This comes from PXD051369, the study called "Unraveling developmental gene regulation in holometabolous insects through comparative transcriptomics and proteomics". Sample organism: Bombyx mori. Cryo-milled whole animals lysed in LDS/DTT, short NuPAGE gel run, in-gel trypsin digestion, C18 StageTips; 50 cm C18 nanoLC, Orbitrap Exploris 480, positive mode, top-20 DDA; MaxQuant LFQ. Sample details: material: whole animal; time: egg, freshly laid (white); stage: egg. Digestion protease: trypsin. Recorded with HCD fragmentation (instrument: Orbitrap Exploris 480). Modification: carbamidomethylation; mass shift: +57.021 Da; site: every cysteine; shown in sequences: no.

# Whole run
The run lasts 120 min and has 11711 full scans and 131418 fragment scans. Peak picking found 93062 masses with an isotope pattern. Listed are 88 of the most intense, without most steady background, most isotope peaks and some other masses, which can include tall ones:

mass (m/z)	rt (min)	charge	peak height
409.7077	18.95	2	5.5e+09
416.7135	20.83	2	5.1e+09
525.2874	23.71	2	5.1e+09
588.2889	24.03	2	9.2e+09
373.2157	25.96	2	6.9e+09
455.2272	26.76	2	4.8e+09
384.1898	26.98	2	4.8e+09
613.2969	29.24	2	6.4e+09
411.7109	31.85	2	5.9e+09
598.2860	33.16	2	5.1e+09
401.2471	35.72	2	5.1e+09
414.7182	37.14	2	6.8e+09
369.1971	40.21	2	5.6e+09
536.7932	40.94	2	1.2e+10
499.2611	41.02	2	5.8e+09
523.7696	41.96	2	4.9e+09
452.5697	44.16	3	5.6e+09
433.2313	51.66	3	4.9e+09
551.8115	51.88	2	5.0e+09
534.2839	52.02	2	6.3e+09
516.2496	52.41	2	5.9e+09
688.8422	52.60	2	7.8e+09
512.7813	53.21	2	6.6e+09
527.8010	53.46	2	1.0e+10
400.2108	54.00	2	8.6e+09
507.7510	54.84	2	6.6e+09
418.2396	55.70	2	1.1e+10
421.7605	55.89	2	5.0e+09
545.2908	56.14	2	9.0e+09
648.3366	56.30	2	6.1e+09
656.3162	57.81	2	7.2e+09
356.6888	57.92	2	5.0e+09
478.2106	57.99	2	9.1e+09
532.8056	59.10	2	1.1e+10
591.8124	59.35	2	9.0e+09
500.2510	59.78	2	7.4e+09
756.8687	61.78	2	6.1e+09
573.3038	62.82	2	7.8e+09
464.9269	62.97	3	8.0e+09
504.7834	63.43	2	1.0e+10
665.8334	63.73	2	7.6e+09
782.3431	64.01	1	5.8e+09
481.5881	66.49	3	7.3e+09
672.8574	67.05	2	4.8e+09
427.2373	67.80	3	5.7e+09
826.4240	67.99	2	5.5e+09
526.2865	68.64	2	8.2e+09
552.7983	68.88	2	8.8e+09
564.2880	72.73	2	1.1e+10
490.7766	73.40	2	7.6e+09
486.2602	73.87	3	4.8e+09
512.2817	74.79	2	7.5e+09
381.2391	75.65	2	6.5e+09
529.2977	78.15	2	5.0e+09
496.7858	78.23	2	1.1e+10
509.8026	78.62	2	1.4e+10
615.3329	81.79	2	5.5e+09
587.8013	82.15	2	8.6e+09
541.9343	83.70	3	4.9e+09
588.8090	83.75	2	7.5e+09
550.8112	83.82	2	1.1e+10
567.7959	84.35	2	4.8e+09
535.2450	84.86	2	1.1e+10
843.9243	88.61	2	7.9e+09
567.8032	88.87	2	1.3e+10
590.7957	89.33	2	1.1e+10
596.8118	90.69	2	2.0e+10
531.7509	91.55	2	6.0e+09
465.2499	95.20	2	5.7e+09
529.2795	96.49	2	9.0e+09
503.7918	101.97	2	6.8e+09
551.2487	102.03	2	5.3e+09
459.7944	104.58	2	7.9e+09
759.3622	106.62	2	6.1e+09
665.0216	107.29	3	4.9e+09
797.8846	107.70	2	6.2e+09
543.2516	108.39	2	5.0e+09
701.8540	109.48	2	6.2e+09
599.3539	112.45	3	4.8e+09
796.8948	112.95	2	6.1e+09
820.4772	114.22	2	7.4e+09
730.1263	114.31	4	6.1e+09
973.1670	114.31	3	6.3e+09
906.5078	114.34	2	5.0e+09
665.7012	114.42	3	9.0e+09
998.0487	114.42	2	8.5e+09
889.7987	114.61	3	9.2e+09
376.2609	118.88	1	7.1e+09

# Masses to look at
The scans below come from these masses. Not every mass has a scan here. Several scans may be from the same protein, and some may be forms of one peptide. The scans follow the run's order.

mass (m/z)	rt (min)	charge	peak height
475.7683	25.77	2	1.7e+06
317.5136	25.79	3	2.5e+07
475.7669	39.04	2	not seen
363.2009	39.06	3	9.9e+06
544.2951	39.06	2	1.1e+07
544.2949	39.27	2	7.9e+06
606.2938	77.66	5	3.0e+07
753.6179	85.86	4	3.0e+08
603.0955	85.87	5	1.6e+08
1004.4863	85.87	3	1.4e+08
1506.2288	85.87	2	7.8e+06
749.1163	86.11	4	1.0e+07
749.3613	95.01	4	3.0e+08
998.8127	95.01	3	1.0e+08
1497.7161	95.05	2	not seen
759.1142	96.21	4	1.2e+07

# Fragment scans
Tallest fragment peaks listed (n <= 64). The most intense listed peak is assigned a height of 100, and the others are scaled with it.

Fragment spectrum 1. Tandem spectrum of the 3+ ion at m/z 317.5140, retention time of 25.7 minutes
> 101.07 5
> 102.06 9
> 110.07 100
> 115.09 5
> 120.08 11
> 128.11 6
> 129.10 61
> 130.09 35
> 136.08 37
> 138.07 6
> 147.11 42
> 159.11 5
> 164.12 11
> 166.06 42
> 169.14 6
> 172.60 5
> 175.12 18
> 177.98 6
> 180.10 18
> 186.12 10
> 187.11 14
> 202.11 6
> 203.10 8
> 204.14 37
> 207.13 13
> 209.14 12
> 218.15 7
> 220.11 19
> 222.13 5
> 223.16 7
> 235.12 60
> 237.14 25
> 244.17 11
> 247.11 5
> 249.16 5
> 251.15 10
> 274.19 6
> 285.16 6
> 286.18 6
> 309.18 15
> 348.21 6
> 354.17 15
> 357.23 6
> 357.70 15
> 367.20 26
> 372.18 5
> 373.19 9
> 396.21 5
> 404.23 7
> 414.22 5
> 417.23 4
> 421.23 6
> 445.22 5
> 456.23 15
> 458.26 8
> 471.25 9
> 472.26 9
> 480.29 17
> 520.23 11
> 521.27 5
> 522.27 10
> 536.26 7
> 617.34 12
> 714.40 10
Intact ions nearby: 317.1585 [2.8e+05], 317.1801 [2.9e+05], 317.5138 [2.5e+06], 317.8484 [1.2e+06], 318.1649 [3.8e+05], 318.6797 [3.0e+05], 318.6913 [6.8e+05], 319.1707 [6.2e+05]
Candidate: VHPHLYGK, probability 0.99
Source protein: Vitellogenin (VG, Q27309)
Peaks accounted for: 110.07 -> Imm-H, 129.10 -> y1-H2O, 130.09 -> y1-NH3, 136.08 -> Imm-Y, 147.11 -> y1, 186.12 -> y2-H2O, 187.11 -> y2-NH3, 204.14 -> y2, 207.13 -> HP-CO internal, 209.14 -> a2, 223.16 -> HL-CO internal, 235.12 -> HP internal, 237.14 -> b2, 251.15 -> HL internal, 309.18 -> y5++, 348.21 -> PHL internal, 357.70 -> y6++, 367.20 -> y3, 372.18 -> HPH internal, 471.25 -> b4, 480.29 -> y4, 617.34 -> y5, 714.40 -> y6

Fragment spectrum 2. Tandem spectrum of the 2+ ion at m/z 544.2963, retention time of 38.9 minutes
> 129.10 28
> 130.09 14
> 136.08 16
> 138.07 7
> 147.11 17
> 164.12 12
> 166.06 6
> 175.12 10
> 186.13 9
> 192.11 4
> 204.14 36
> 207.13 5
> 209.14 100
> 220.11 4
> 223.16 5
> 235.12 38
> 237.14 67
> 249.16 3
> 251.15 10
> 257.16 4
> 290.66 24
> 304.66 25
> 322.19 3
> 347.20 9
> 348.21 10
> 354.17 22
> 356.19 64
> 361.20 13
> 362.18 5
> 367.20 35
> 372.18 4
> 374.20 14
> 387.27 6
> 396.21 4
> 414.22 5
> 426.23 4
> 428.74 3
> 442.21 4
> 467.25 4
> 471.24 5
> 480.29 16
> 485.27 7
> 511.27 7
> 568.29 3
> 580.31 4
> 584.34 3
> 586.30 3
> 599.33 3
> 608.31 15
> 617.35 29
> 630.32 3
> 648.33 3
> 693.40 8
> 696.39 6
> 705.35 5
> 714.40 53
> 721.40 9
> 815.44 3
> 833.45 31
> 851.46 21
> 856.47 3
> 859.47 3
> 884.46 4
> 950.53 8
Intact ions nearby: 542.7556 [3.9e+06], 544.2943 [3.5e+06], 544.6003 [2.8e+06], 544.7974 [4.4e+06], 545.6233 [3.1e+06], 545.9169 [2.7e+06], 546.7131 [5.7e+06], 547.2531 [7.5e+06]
Compared with scan 1, the neutral mass is about 137.06 Da heavier. Shared peaks include that scan's y1, y2, y3, y4, y5 and y6. Shifted by that mass, divided by the ion's charge: that scan's b2 to 374.20 (b3 here), b4 to 608.31 (b5 here), y6++ to 426.23 (y7++ here).
Candidate: HVHPHLYGK, probability 0.99
Source protein: Vitellogenin (VG, Q27309)
Peaks accounted for: 129.10 -> y1-H2O, 130.09 -> y1-NH3, 136.08 -> Imm-Y, 147.11 -> y1, 186.13 -> y2-H2O, 204.14 -> y2, 207.13 -> HP-CO internal, 209.14 -> a2, 223.16 -> HL-CO internal, 235.12 -> HP internal, 237.14 -> b2, 251.15 -> HL internal, 304.66 -> b5++, 348.21 -> PHL internal, 356.19 -> b3-H2O, 361.20 -> b6++, 367.20 -> y3, 372.18 -> HPH internal, 374.20 -> b3, 414.22 -> HLY internal, 426.23 -> y7++, 467.25 -> y8-NH3++, 471.24 -> b4, 480.29 -> y4, 485.27 -> HPHL internal, 511.27 -> PHLY internal, 568.29 -> PHLYG internal, 580.31 -> a5, 608.31 -> b5, 617.35 -> y5, 693.40 -> a6, 714.40 -> y6, 721.40 -> b6, 851.46 -> y7, 856.47 -> a7, 884.46 -> b7, 950.53 -> y8

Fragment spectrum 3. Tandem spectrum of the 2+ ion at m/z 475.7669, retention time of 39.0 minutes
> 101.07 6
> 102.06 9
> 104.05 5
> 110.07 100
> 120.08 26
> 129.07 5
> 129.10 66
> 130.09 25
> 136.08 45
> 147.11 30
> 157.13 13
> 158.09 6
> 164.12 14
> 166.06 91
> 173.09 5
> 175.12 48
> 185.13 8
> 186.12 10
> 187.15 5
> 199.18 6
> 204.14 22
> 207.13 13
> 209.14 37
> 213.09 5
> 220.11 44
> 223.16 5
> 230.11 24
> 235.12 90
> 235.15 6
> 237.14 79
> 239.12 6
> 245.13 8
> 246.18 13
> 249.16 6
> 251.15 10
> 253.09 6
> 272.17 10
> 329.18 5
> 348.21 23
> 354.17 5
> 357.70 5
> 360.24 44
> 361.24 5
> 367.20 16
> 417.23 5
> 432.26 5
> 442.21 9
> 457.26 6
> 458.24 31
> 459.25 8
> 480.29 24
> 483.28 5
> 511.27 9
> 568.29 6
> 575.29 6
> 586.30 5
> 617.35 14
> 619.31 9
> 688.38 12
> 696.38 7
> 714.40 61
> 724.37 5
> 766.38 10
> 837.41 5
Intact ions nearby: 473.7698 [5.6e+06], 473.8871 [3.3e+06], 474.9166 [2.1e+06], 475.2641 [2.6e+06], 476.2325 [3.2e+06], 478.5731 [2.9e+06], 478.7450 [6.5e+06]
The same neutral mass as scan 1, at another charge, but 13 min later. Recurring here: that scan's b2, y1, y2, y3, y4, y5, y6 and y6++.
Candidate: VHPHLYGK, probability 0.99
Source protein: Vitellogenin (VG, Q27309)
Peaks accounted for: 110.07 -> Imm-H, 129.10 -> y1-H2O, 130.09 -> y1-NH3, 136.08 -> Imm-Y, 147.11 -> y1, 186.12 -> y2-H2O, 204.14 -> y2, 209.14 -> a2, 237.14 -> b2, 348.21 -> PHL internal, 357.70 -> y6++, 367.20 -> y3, 480.29 -> y4, 511.27 -> PHLY internal, 568.29 -> PHLYG internal, 617.35 -> y5, 714.40 -> y6

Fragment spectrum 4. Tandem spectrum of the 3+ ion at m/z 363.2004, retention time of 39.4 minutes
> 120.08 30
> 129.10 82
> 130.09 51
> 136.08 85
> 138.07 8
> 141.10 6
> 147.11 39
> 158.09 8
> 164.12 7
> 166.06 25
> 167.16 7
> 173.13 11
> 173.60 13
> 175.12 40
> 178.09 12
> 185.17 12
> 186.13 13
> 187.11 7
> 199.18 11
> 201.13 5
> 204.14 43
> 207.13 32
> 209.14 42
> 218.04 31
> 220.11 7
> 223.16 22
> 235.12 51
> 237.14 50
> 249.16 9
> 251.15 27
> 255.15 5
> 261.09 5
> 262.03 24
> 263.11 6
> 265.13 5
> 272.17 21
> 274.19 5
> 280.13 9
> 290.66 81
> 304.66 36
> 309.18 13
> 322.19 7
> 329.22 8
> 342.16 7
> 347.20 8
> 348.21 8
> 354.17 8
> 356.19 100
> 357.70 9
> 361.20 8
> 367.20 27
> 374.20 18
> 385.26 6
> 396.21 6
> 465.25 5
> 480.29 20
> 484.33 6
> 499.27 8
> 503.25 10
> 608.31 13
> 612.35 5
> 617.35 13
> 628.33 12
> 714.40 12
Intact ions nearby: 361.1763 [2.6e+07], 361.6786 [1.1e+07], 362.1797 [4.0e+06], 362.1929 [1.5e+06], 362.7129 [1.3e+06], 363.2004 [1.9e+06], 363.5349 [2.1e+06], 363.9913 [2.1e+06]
The same neutral mass as scan 2, in a different charge state and at about the same time. Recurring here: scan 2's b5++, b6++, y1, y2, y3, y4, y5 and y6.
Candidate: HVHPHLYGK, probability 0.99
Source protein: Vitellogenin (VG, Q27309)
Peaks accounted for: 129.10 -> y1-H2O, 130.09 -> y1-NH3, 136.08 -> Imm-Y, 147.11 -> y1, 186.13 -> y2-H2O, 187.11 -> y2-NH3, 204.14 -> y2, 207.13 -> HP-CO internal, 209.14 -> a2, 223.16 -> HL-CO internal, 235.12 -> HP internal, 237.14 -> b2, 251.15 -> HL internal, 304.66 -> b5++, 309.18 -> y5++, 348.21 -> PHL internal, 356.19 -> b3-H2O, 357.70 -> y6++, 361.20 -> b6++, 367.20 -> y3, 374.20 -> b3, 480.29 -> y4, 608.31 -> b5, 617.35 -> y5, 714.40 -> y6

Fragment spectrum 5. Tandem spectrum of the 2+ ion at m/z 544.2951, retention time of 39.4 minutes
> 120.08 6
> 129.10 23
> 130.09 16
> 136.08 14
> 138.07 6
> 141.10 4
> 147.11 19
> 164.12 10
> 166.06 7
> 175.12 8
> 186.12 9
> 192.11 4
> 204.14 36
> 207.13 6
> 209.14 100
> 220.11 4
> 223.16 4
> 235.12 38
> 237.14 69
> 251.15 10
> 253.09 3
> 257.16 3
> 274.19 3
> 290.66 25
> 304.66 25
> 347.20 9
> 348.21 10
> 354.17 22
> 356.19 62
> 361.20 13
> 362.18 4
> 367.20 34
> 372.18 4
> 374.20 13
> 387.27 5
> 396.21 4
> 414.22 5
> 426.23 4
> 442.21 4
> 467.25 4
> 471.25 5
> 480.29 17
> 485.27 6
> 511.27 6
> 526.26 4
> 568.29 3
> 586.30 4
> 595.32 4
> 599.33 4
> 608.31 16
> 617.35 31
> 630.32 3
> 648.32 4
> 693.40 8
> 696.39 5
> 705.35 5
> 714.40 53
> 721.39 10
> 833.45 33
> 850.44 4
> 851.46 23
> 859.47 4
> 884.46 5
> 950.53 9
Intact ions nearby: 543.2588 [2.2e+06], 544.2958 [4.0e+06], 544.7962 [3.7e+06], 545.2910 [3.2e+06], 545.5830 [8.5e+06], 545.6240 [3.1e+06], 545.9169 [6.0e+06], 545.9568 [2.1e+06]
Same precursor as scan 2. Recurring here: scan 2's y2, y3, y4, y5, y6, y7, y7++ and y8.
Candidate: HVHPHLYGK, probability 0.99
Source protein: Vitellogenin (VG, Q27309)
Peaks accounted for: 129.10 -> y1-H2O, 130.09 -> y1-NH3, 136.08 -> Imm-Y, 147.11 -> y1, 186.12 -> y2-H2O, 204.14 -> y2, 207.13 -> HP-CO internal, 209.14 -> a2, 223.16 -> HL-CO internal, 235.12 -> HP internal, 237.14 -> b2, 251.15 -> HL internal, 304.66 -> b5++, 348.21 -> PHL internal, 356.19 -> b3-H2O, 361.20 -> b6++, 367.20 -> y3, 372.18 -> HPH internal, 374.20 -> b3, 414.22 -> HLY internal, 426.23 -> y7++, 467.25 -> y8-NH3++, 471.25 -> b4, 480.29 -> y4, 485.27 -> HPHL internal, 511.27 -> PHLY internal, 568.29 -> PHLYG internal, 608.31 -> b5, 617.35 -> y5, 693.40 -> a6, 714.40 -> y6, 721.39 -> b6, 851.46 -> y7, 884.46 -> b7, 950.53 -> y8

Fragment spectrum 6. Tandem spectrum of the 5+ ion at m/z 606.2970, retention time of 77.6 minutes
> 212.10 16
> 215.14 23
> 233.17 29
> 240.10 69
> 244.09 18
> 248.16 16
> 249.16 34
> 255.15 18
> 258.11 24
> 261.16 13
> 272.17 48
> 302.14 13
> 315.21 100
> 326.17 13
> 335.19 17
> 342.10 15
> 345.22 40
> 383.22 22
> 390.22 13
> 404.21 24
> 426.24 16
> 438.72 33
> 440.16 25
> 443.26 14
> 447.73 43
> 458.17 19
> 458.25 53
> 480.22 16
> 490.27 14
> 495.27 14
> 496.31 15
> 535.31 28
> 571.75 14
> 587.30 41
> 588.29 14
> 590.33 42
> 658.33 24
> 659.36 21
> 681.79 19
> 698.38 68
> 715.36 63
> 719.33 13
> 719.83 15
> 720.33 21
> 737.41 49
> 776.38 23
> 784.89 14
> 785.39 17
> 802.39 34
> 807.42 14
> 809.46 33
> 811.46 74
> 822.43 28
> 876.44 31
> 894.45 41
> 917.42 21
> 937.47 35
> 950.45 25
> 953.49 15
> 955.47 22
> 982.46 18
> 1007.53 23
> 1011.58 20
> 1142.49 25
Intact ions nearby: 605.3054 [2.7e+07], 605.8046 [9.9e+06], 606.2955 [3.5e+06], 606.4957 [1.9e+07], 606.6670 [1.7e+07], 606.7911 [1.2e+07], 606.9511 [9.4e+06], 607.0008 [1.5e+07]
Candidate: QKAEVYSHVHM[Oxidation]ELISVDQDSGAEWPR, probability 0.30; or anything else, probability 0.70
Source protein: Vitellogenin (VG, Q27309), if the peptide is right
Peaks accounted for: 240.10 -> GAE-H2O internal, 255.15 -> y2-NH3, 258.11 -> GAE internal, 272.17 -> y2, 302.14 -> SVD internal, 458.25 -> y3, 571.75 -> y10-H2O++, 587.30 -> y4, 658.33 -> y5, 715.36 -> y6, 719.83 -> b12-NH3++, 720.33 -> b12-NH3++ isotope, 776.38 -> b13-NH3++, 784.89 -> b13++, 785.39 -> b13++ isotope, 802.39 -> y7, 876.44 -> b15-NH3++, 917.42 -> y8, 1142.49 -> y10-H2O

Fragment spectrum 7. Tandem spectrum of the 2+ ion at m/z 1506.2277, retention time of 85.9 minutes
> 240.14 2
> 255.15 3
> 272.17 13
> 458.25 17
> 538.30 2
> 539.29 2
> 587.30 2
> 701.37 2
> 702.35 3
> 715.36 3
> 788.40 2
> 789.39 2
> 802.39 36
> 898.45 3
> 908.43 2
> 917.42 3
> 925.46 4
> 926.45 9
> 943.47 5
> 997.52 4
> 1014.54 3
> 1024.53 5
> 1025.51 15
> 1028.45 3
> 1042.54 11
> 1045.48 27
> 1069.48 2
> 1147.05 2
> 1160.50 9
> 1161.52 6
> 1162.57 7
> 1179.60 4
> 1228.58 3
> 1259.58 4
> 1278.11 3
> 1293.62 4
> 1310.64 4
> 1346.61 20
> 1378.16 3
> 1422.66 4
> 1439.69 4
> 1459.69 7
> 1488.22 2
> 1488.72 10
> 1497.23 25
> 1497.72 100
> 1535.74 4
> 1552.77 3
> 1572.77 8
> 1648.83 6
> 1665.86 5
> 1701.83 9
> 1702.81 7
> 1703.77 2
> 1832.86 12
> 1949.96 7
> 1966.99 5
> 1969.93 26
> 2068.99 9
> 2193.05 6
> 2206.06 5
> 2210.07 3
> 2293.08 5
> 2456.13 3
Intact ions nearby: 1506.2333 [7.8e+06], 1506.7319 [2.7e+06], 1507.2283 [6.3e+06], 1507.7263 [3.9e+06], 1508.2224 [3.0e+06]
Candidate: QKAEVYSHVHMELISVDQDSGAEWPR, probability 0.99
Source protein: Vitellogenin (VG, Q27309)
Peaks accounted for: 240.14 -> b2-NH3, 255.15 -> y2-NH3, 272.17 -> y2, 458.25 -> y3, 538.30 -> b5-H2O, 539.29 -> b5-NH3, 587.30 -> y4, 701.37 -> b6-H2O, 702.35 -> b6-NH3, 715.36 -> y6, 788.40 -> b7-H2O, 789.39 -> b7-NH3, 802.39 -> y7, 917.42 -> y8, 925.46 -> b8-H2O, 926.45 -> b8-NH3, 943.47 -> b8, 1014.54 -> a9, 1024.53 -> b9-H2O, 1025.51 -> b9-NH3, 1028.45 -> y9-NH3, 1042.54 -> b9, 1045.48 -> y9, 1147.05 -> y20++, 1160.50 -> y10, 1162.57 -> b10-NH3, 1179.60 -> b10, 1228.58 -> y21++, 1259.58 -> y11, 1278.11 -> y22++, 1293.62 -> b11-NH3, 1310.64 -> b11, 1346.61 -> y12, 1378.16 -> y24++, 1422.66 -> b12-NH3, 1439.69 -> b12, 1459.69 -> y13, 1497.23 -> prec-H2O++, 1497.72 -> prec-NH3++, 1535.74 -> b13-NH3, 1552.77 -> b13, 1572.77 -> y14, 1648.83 -> b14-NH3, 1665.86 -> b14, 1701.83 -> y15, 1832.86 -> y16, 1949.96 -> b17-NH3, 1966.99 -> b17, 1969.93 -> y17, 2068.99 -> y18, 2193.05 -> b19-NH3, 2206.06 -> y19, 2210.07 -> b19, 2293.08 -> y20, 2456.13 -> y21

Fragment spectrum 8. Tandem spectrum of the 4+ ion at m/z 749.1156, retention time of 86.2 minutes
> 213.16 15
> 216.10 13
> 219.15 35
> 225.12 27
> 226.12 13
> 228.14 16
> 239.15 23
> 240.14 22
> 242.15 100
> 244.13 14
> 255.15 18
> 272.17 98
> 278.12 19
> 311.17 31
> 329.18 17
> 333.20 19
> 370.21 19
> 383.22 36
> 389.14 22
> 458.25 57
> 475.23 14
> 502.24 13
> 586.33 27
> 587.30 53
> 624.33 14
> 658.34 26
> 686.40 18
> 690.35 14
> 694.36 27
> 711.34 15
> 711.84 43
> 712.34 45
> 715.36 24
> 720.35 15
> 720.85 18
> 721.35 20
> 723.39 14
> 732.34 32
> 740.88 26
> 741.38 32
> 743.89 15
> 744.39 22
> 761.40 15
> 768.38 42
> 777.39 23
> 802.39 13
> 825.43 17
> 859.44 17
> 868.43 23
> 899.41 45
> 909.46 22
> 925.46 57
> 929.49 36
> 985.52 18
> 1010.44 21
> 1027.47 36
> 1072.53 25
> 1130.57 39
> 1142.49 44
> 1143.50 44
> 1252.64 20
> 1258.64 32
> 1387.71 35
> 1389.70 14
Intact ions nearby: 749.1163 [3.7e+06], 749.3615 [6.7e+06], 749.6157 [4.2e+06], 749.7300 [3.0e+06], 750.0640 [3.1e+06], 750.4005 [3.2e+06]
Candidate: QKAEVYSHVHMELISVDQD[Dehydrated]SGAEWPR, probability 0.40; or anything else, probability 0.60
Source protein: Vitellogenin (VG, Q27309), if the peptide is right
Peaks accounted for: 216.10 -> SGA internal, 239.15 -> b2-H2O, 240.14 -> b2-NH3, 255.15 -> y2-NH3, 272.17 -> y2, 311.17 -> b3-NH3, 329.18 -> KAE internal, 458.25 -> y3, 587.30 -> y4, 658.34 -> y5, 711.34 -> b12-H2O++, 711.84 -> b12-NH3++, 712.34 -> y13-H2O++, 715.36 -> y6, 720.35 -> b12++, 720.85 -> b12++ isotope, 721.35 -> y13++, 768.38 -> b13-NH3++, 802.39 -> y7, 868.43 -> b15-NH3++, 899.41 -> y8, 925.46 -> b8-H2O, 1010.44 -> y9-NH3, 1027.47 -> y9, 1142.49 -> y10, 1143.50 -> y10 isotope

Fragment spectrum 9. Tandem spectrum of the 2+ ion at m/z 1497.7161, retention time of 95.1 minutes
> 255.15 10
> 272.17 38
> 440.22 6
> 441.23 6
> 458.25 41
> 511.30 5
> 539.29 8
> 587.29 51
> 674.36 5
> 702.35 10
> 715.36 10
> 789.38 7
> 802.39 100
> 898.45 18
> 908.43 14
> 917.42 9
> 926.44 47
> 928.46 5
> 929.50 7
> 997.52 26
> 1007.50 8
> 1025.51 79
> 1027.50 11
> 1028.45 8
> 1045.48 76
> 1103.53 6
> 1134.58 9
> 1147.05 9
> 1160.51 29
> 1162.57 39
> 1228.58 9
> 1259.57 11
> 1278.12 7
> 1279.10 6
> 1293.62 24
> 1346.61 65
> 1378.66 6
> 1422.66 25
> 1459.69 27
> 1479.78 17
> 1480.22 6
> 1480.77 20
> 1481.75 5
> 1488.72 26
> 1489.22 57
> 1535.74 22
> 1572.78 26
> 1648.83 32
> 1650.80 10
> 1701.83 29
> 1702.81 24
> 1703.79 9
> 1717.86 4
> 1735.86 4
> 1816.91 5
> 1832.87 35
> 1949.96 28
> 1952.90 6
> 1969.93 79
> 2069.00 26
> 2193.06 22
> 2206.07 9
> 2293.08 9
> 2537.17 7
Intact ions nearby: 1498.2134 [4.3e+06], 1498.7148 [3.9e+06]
Against scan 7, the neutral mass is about 17.02 Da lighter. Recurring here: scan 7's y16, y17, y18, y19, y20, y20++, y21++ and y22++. Moved by the same mass: scan 7's b8 to 926.44, b9 to 1025.51, b10 to 1162.57, b11 to 1293.62, b12 to 1422.66.
Candidate: [Gln->pyro-Glu]-QKAEVYSHVHMELISVDQDSGAEWPR, probability 0.99
Source protein: Vitellogenin (VG, Q27309)
Peaks accounted for: 255.15 -> y2-NH3, 272.17 -> y2, 440.22 -> b4, 441.23 -> y3-NH3, 458.25 -> y3, 539.29 -> b5, 587.29 -> y4, 674.36 -> a6, 702.35 -> b6, 715.36 -> y6, 789.38 -> b7, 802.39 -> y7, 898.45 -> a8, 908.43 -> b8-H2O, 917.42 -> y8, 926.44 -> b8, 997.52 -> a9, 1007.50 -> b9-H2O, 1025.51 -> b9, 1028.45 -> y9-NH3, 1045.48 -> y9, 1103.53 -> y19++, 1134.58 -> a10, 1147.05 -> y20++, 1160.51 -> y10, 1162.57 -> b10, 1228.58 -> y21++, 1259.57 -> y11, 1278.12 -> y22++, 1293.62 -> b11, 1346.61 -> y12, 1422.66 -> b12, 1459.69 -> y13, 1488.72 -> prec-H2O++, 1489.22 -> prec-NH3++, 1535.74 -> b13, 1572.78 -> y14, 1648.83 -> b14, 1701.83 -> y15, 1717.86 -> b15-H2O, 1735.86 -> b15, 1816.91 -> b16-H2O, 1832.87 -> y16, 1949.96 -> b17, 1952.90 -> y17-NH3, 1969.93 -> y17, 2069.00 -> y18, 2193.06 -> b19, 2206.07 -> y19, 2293.08 -> y20, 2537.17 -> b23

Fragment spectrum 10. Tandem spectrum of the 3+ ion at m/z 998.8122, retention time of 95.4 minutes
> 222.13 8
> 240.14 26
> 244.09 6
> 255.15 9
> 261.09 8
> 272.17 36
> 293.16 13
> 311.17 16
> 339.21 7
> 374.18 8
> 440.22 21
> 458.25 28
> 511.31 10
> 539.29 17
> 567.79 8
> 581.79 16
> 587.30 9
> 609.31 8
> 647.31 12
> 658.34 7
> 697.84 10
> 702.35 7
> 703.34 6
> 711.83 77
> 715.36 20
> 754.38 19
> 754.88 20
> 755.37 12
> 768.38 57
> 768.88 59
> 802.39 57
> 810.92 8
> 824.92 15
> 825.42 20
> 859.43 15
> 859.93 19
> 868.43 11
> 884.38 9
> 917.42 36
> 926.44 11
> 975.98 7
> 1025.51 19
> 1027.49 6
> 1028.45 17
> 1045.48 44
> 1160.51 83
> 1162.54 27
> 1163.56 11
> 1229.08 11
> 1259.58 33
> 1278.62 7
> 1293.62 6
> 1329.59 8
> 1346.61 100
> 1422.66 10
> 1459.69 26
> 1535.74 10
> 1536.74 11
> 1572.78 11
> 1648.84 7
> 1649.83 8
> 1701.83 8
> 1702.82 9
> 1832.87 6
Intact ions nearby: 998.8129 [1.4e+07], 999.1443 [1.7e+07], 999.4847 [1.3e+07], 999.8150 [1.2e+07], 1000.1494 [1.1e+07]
The same neutral mass as scan 9, at another charge and at about the same time. Shared peaks include that scan's y9, y10, y11, y12, y13, y14, y15 and y16.
Candidate: [Gln->pyro-Glu]-QKAEVYSHVHMELISVDQDSGAEWPR, probability 0.99
Source protein: Vitellogenin (VG, Q27309)
Peaks accounted for: 222.13 -> b2-H2O, 240.14 -> b2, 244.09 -> DQ internal, 255.15 -> y2-NH3, 261.09 -> ME internal, 272.17 -> y2, 293.16 -> b3-H2O, 311.17 -> b3, 374.18 -> MEL internal, 440.22 -> b4, 458.25 -> y3, 539.29 -> b5, 581.79 -> b10++, 587.30 -> y4, 647.31 -> b11++, 658.34 -> y5, 702.35 -> b6, 711.83 -> b12++, 715.36 -> y6, 768.38 -> b13++, 768.88 -> b13++ isotope, 802.39 -> y7, 824.92 -> b14++, 825.42 -> b14++ isotope, 859.43 -> b15-H2O++, 859.93 -> b15-H2O++ isotope, 868.43 -> b15++, 917.42 -> y8, 926.44 -> b8, 1025.51 -> b9, 1028.45 -> y9-NH3, 1045.48 -> y9, 1160.51 -> y10, 1259.58 -> y11, 1293.62 -> b11, 1329.59 -> y12-NH3, 1346.61 -> y12, 1422.66 -> b12, 1459.69 -> y13, 1535.74 -> b13, 1536.74 -> b13 isotope, 1572.78 -> y14, 1648.84 -> b14, 1649.83 -> b14 isotope, 1701.83 -> y15, 1832.87 -> y16

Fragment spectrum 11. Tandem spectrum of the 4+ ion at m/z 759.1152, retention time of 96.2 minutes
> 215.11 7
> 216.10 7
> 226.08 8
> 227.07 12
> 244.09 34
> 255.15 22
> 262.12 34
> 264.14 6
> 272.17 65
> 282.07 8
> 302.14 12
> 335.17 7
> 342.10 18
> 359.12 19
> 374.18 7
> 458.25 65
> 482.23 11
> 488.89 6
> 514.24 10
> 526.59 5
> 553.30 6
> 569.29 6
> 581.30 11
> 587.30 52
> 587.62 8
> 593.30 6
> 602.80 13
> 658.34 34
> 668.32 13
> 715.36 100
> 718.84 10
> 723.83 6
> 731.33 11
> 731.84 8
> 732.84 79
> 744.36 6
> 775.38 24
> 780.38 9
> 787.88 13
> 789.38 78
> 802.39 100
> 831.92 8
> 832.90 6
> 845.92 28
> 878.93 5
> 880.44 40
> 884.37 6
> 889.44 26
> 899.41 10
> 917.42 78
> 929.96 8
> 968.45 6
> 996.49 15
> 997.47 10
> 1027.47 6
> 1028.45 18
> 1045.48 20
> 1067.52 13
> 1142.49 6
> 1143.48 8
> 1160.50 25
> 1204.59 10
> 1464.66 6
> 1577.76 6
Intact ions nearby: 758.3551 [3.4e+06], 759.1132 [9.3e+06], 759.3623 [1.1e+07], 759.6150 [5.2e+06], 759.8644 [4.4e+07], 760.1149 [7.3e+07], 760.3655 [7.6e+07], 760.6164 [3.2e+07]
Candidate: QKAEVYSHVHMELISVDQDSGAEWPR + a sodium ion in place of a proton (+21.982 Da) (site open), probability 0.40; or anything else, probability 0.60
Source protein: Vitellogenin (VG, Q27309), if the peptide is right
Peaks accounted for: 215.11 -> VD internal, 216.10 -> SGA internal, 244.09 -> DQ internal, 255.15 -> y2-NH3, 272.17 -> y2, 302.14 -> SVD internal, 359.12 -> DQD internal, 374.18 -> MEL internal, 458.25 -> y3, 514.24 -> y9-H2O++, 569.29 -> y4-H2O, 587.30 -> y4, 658.34 -> y5, 715.36 -> y6, 787.88 -> b13++, 802.39 -> y7, 878.93 -> b15-H2O++, 899.41 -> y8-H2O, 917.42 -> y8, 1027.47 -> y9-H2O, 1028.45 -> y9-NH3, 1045.48 -> y9, 1142.49 -> y10-H2O, 1143.48 -> y10-NH3, 1160.50 -> y10

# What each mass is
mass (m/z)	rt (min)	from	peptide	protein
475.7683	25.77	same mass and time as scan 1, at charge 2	VHPHLYGK	VG
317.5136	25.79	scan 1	VHPHLYGK	VG
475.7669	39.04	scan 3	VHPHLYGK	VG
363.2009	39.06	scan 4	HVHPHLYGK	VG
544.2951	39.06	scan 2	HVHPHLYGK	VG
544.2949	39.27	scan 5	HVHPHLYGK	VG
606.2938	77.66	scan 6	QKAEVYSHVHM[Oxidation]ELISVDQDSGAEWPR (only a guess)	VG, if the peptide is right
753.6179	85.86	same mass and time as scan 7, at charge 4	QKAEVYSHVHMELISVDQDSGAEWPR	VG
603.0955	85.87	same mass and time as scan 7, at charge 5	QKAEVYSHVHMELISVDQDSGAEWPR	VG
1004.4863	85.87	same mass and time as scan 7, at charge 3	QKAEVYSHVHMELISVDQDSGAEWPR	VG
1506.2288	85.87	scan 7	QKAEVYSHVHMELISVDQDSGAEWPR	VG
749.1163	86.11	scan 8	QKAEVYSHVHMELISVDQD[Dehydrated]SGAEWPR (only a guess)	VG, if the peptide is right
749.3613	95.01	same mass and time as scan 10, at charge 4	[Gln->pyro-Glu]-QKAEVYSHVHMELISVDQDSGAEWPR	VG
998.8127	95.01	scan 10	[Gln->pyro-Glu]-QKAEVYSHVHMELISVDQDSGAEWPR	VG
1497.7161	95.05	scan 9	[Gln->pyro-Glu]-QKAEVYSHVHMELISVDQDSGAEWPR	VG
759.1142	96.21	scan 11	QKAEVYSHVHMELISVDQDSGAEWPR and a sodium ion in place of a proton (+21.982 Da), position not fixed by the fragments (only a guess)	VG, if the peptide is right

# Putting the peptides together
- Scans 1, 2, 3, 4, 5, 7, 9 and 10: 3 peptides of Vitellogenin (VG, Q27309). These scans cover residues 277-311 of its 1782 residues. Scans 6, 8 and 11 may belong here too.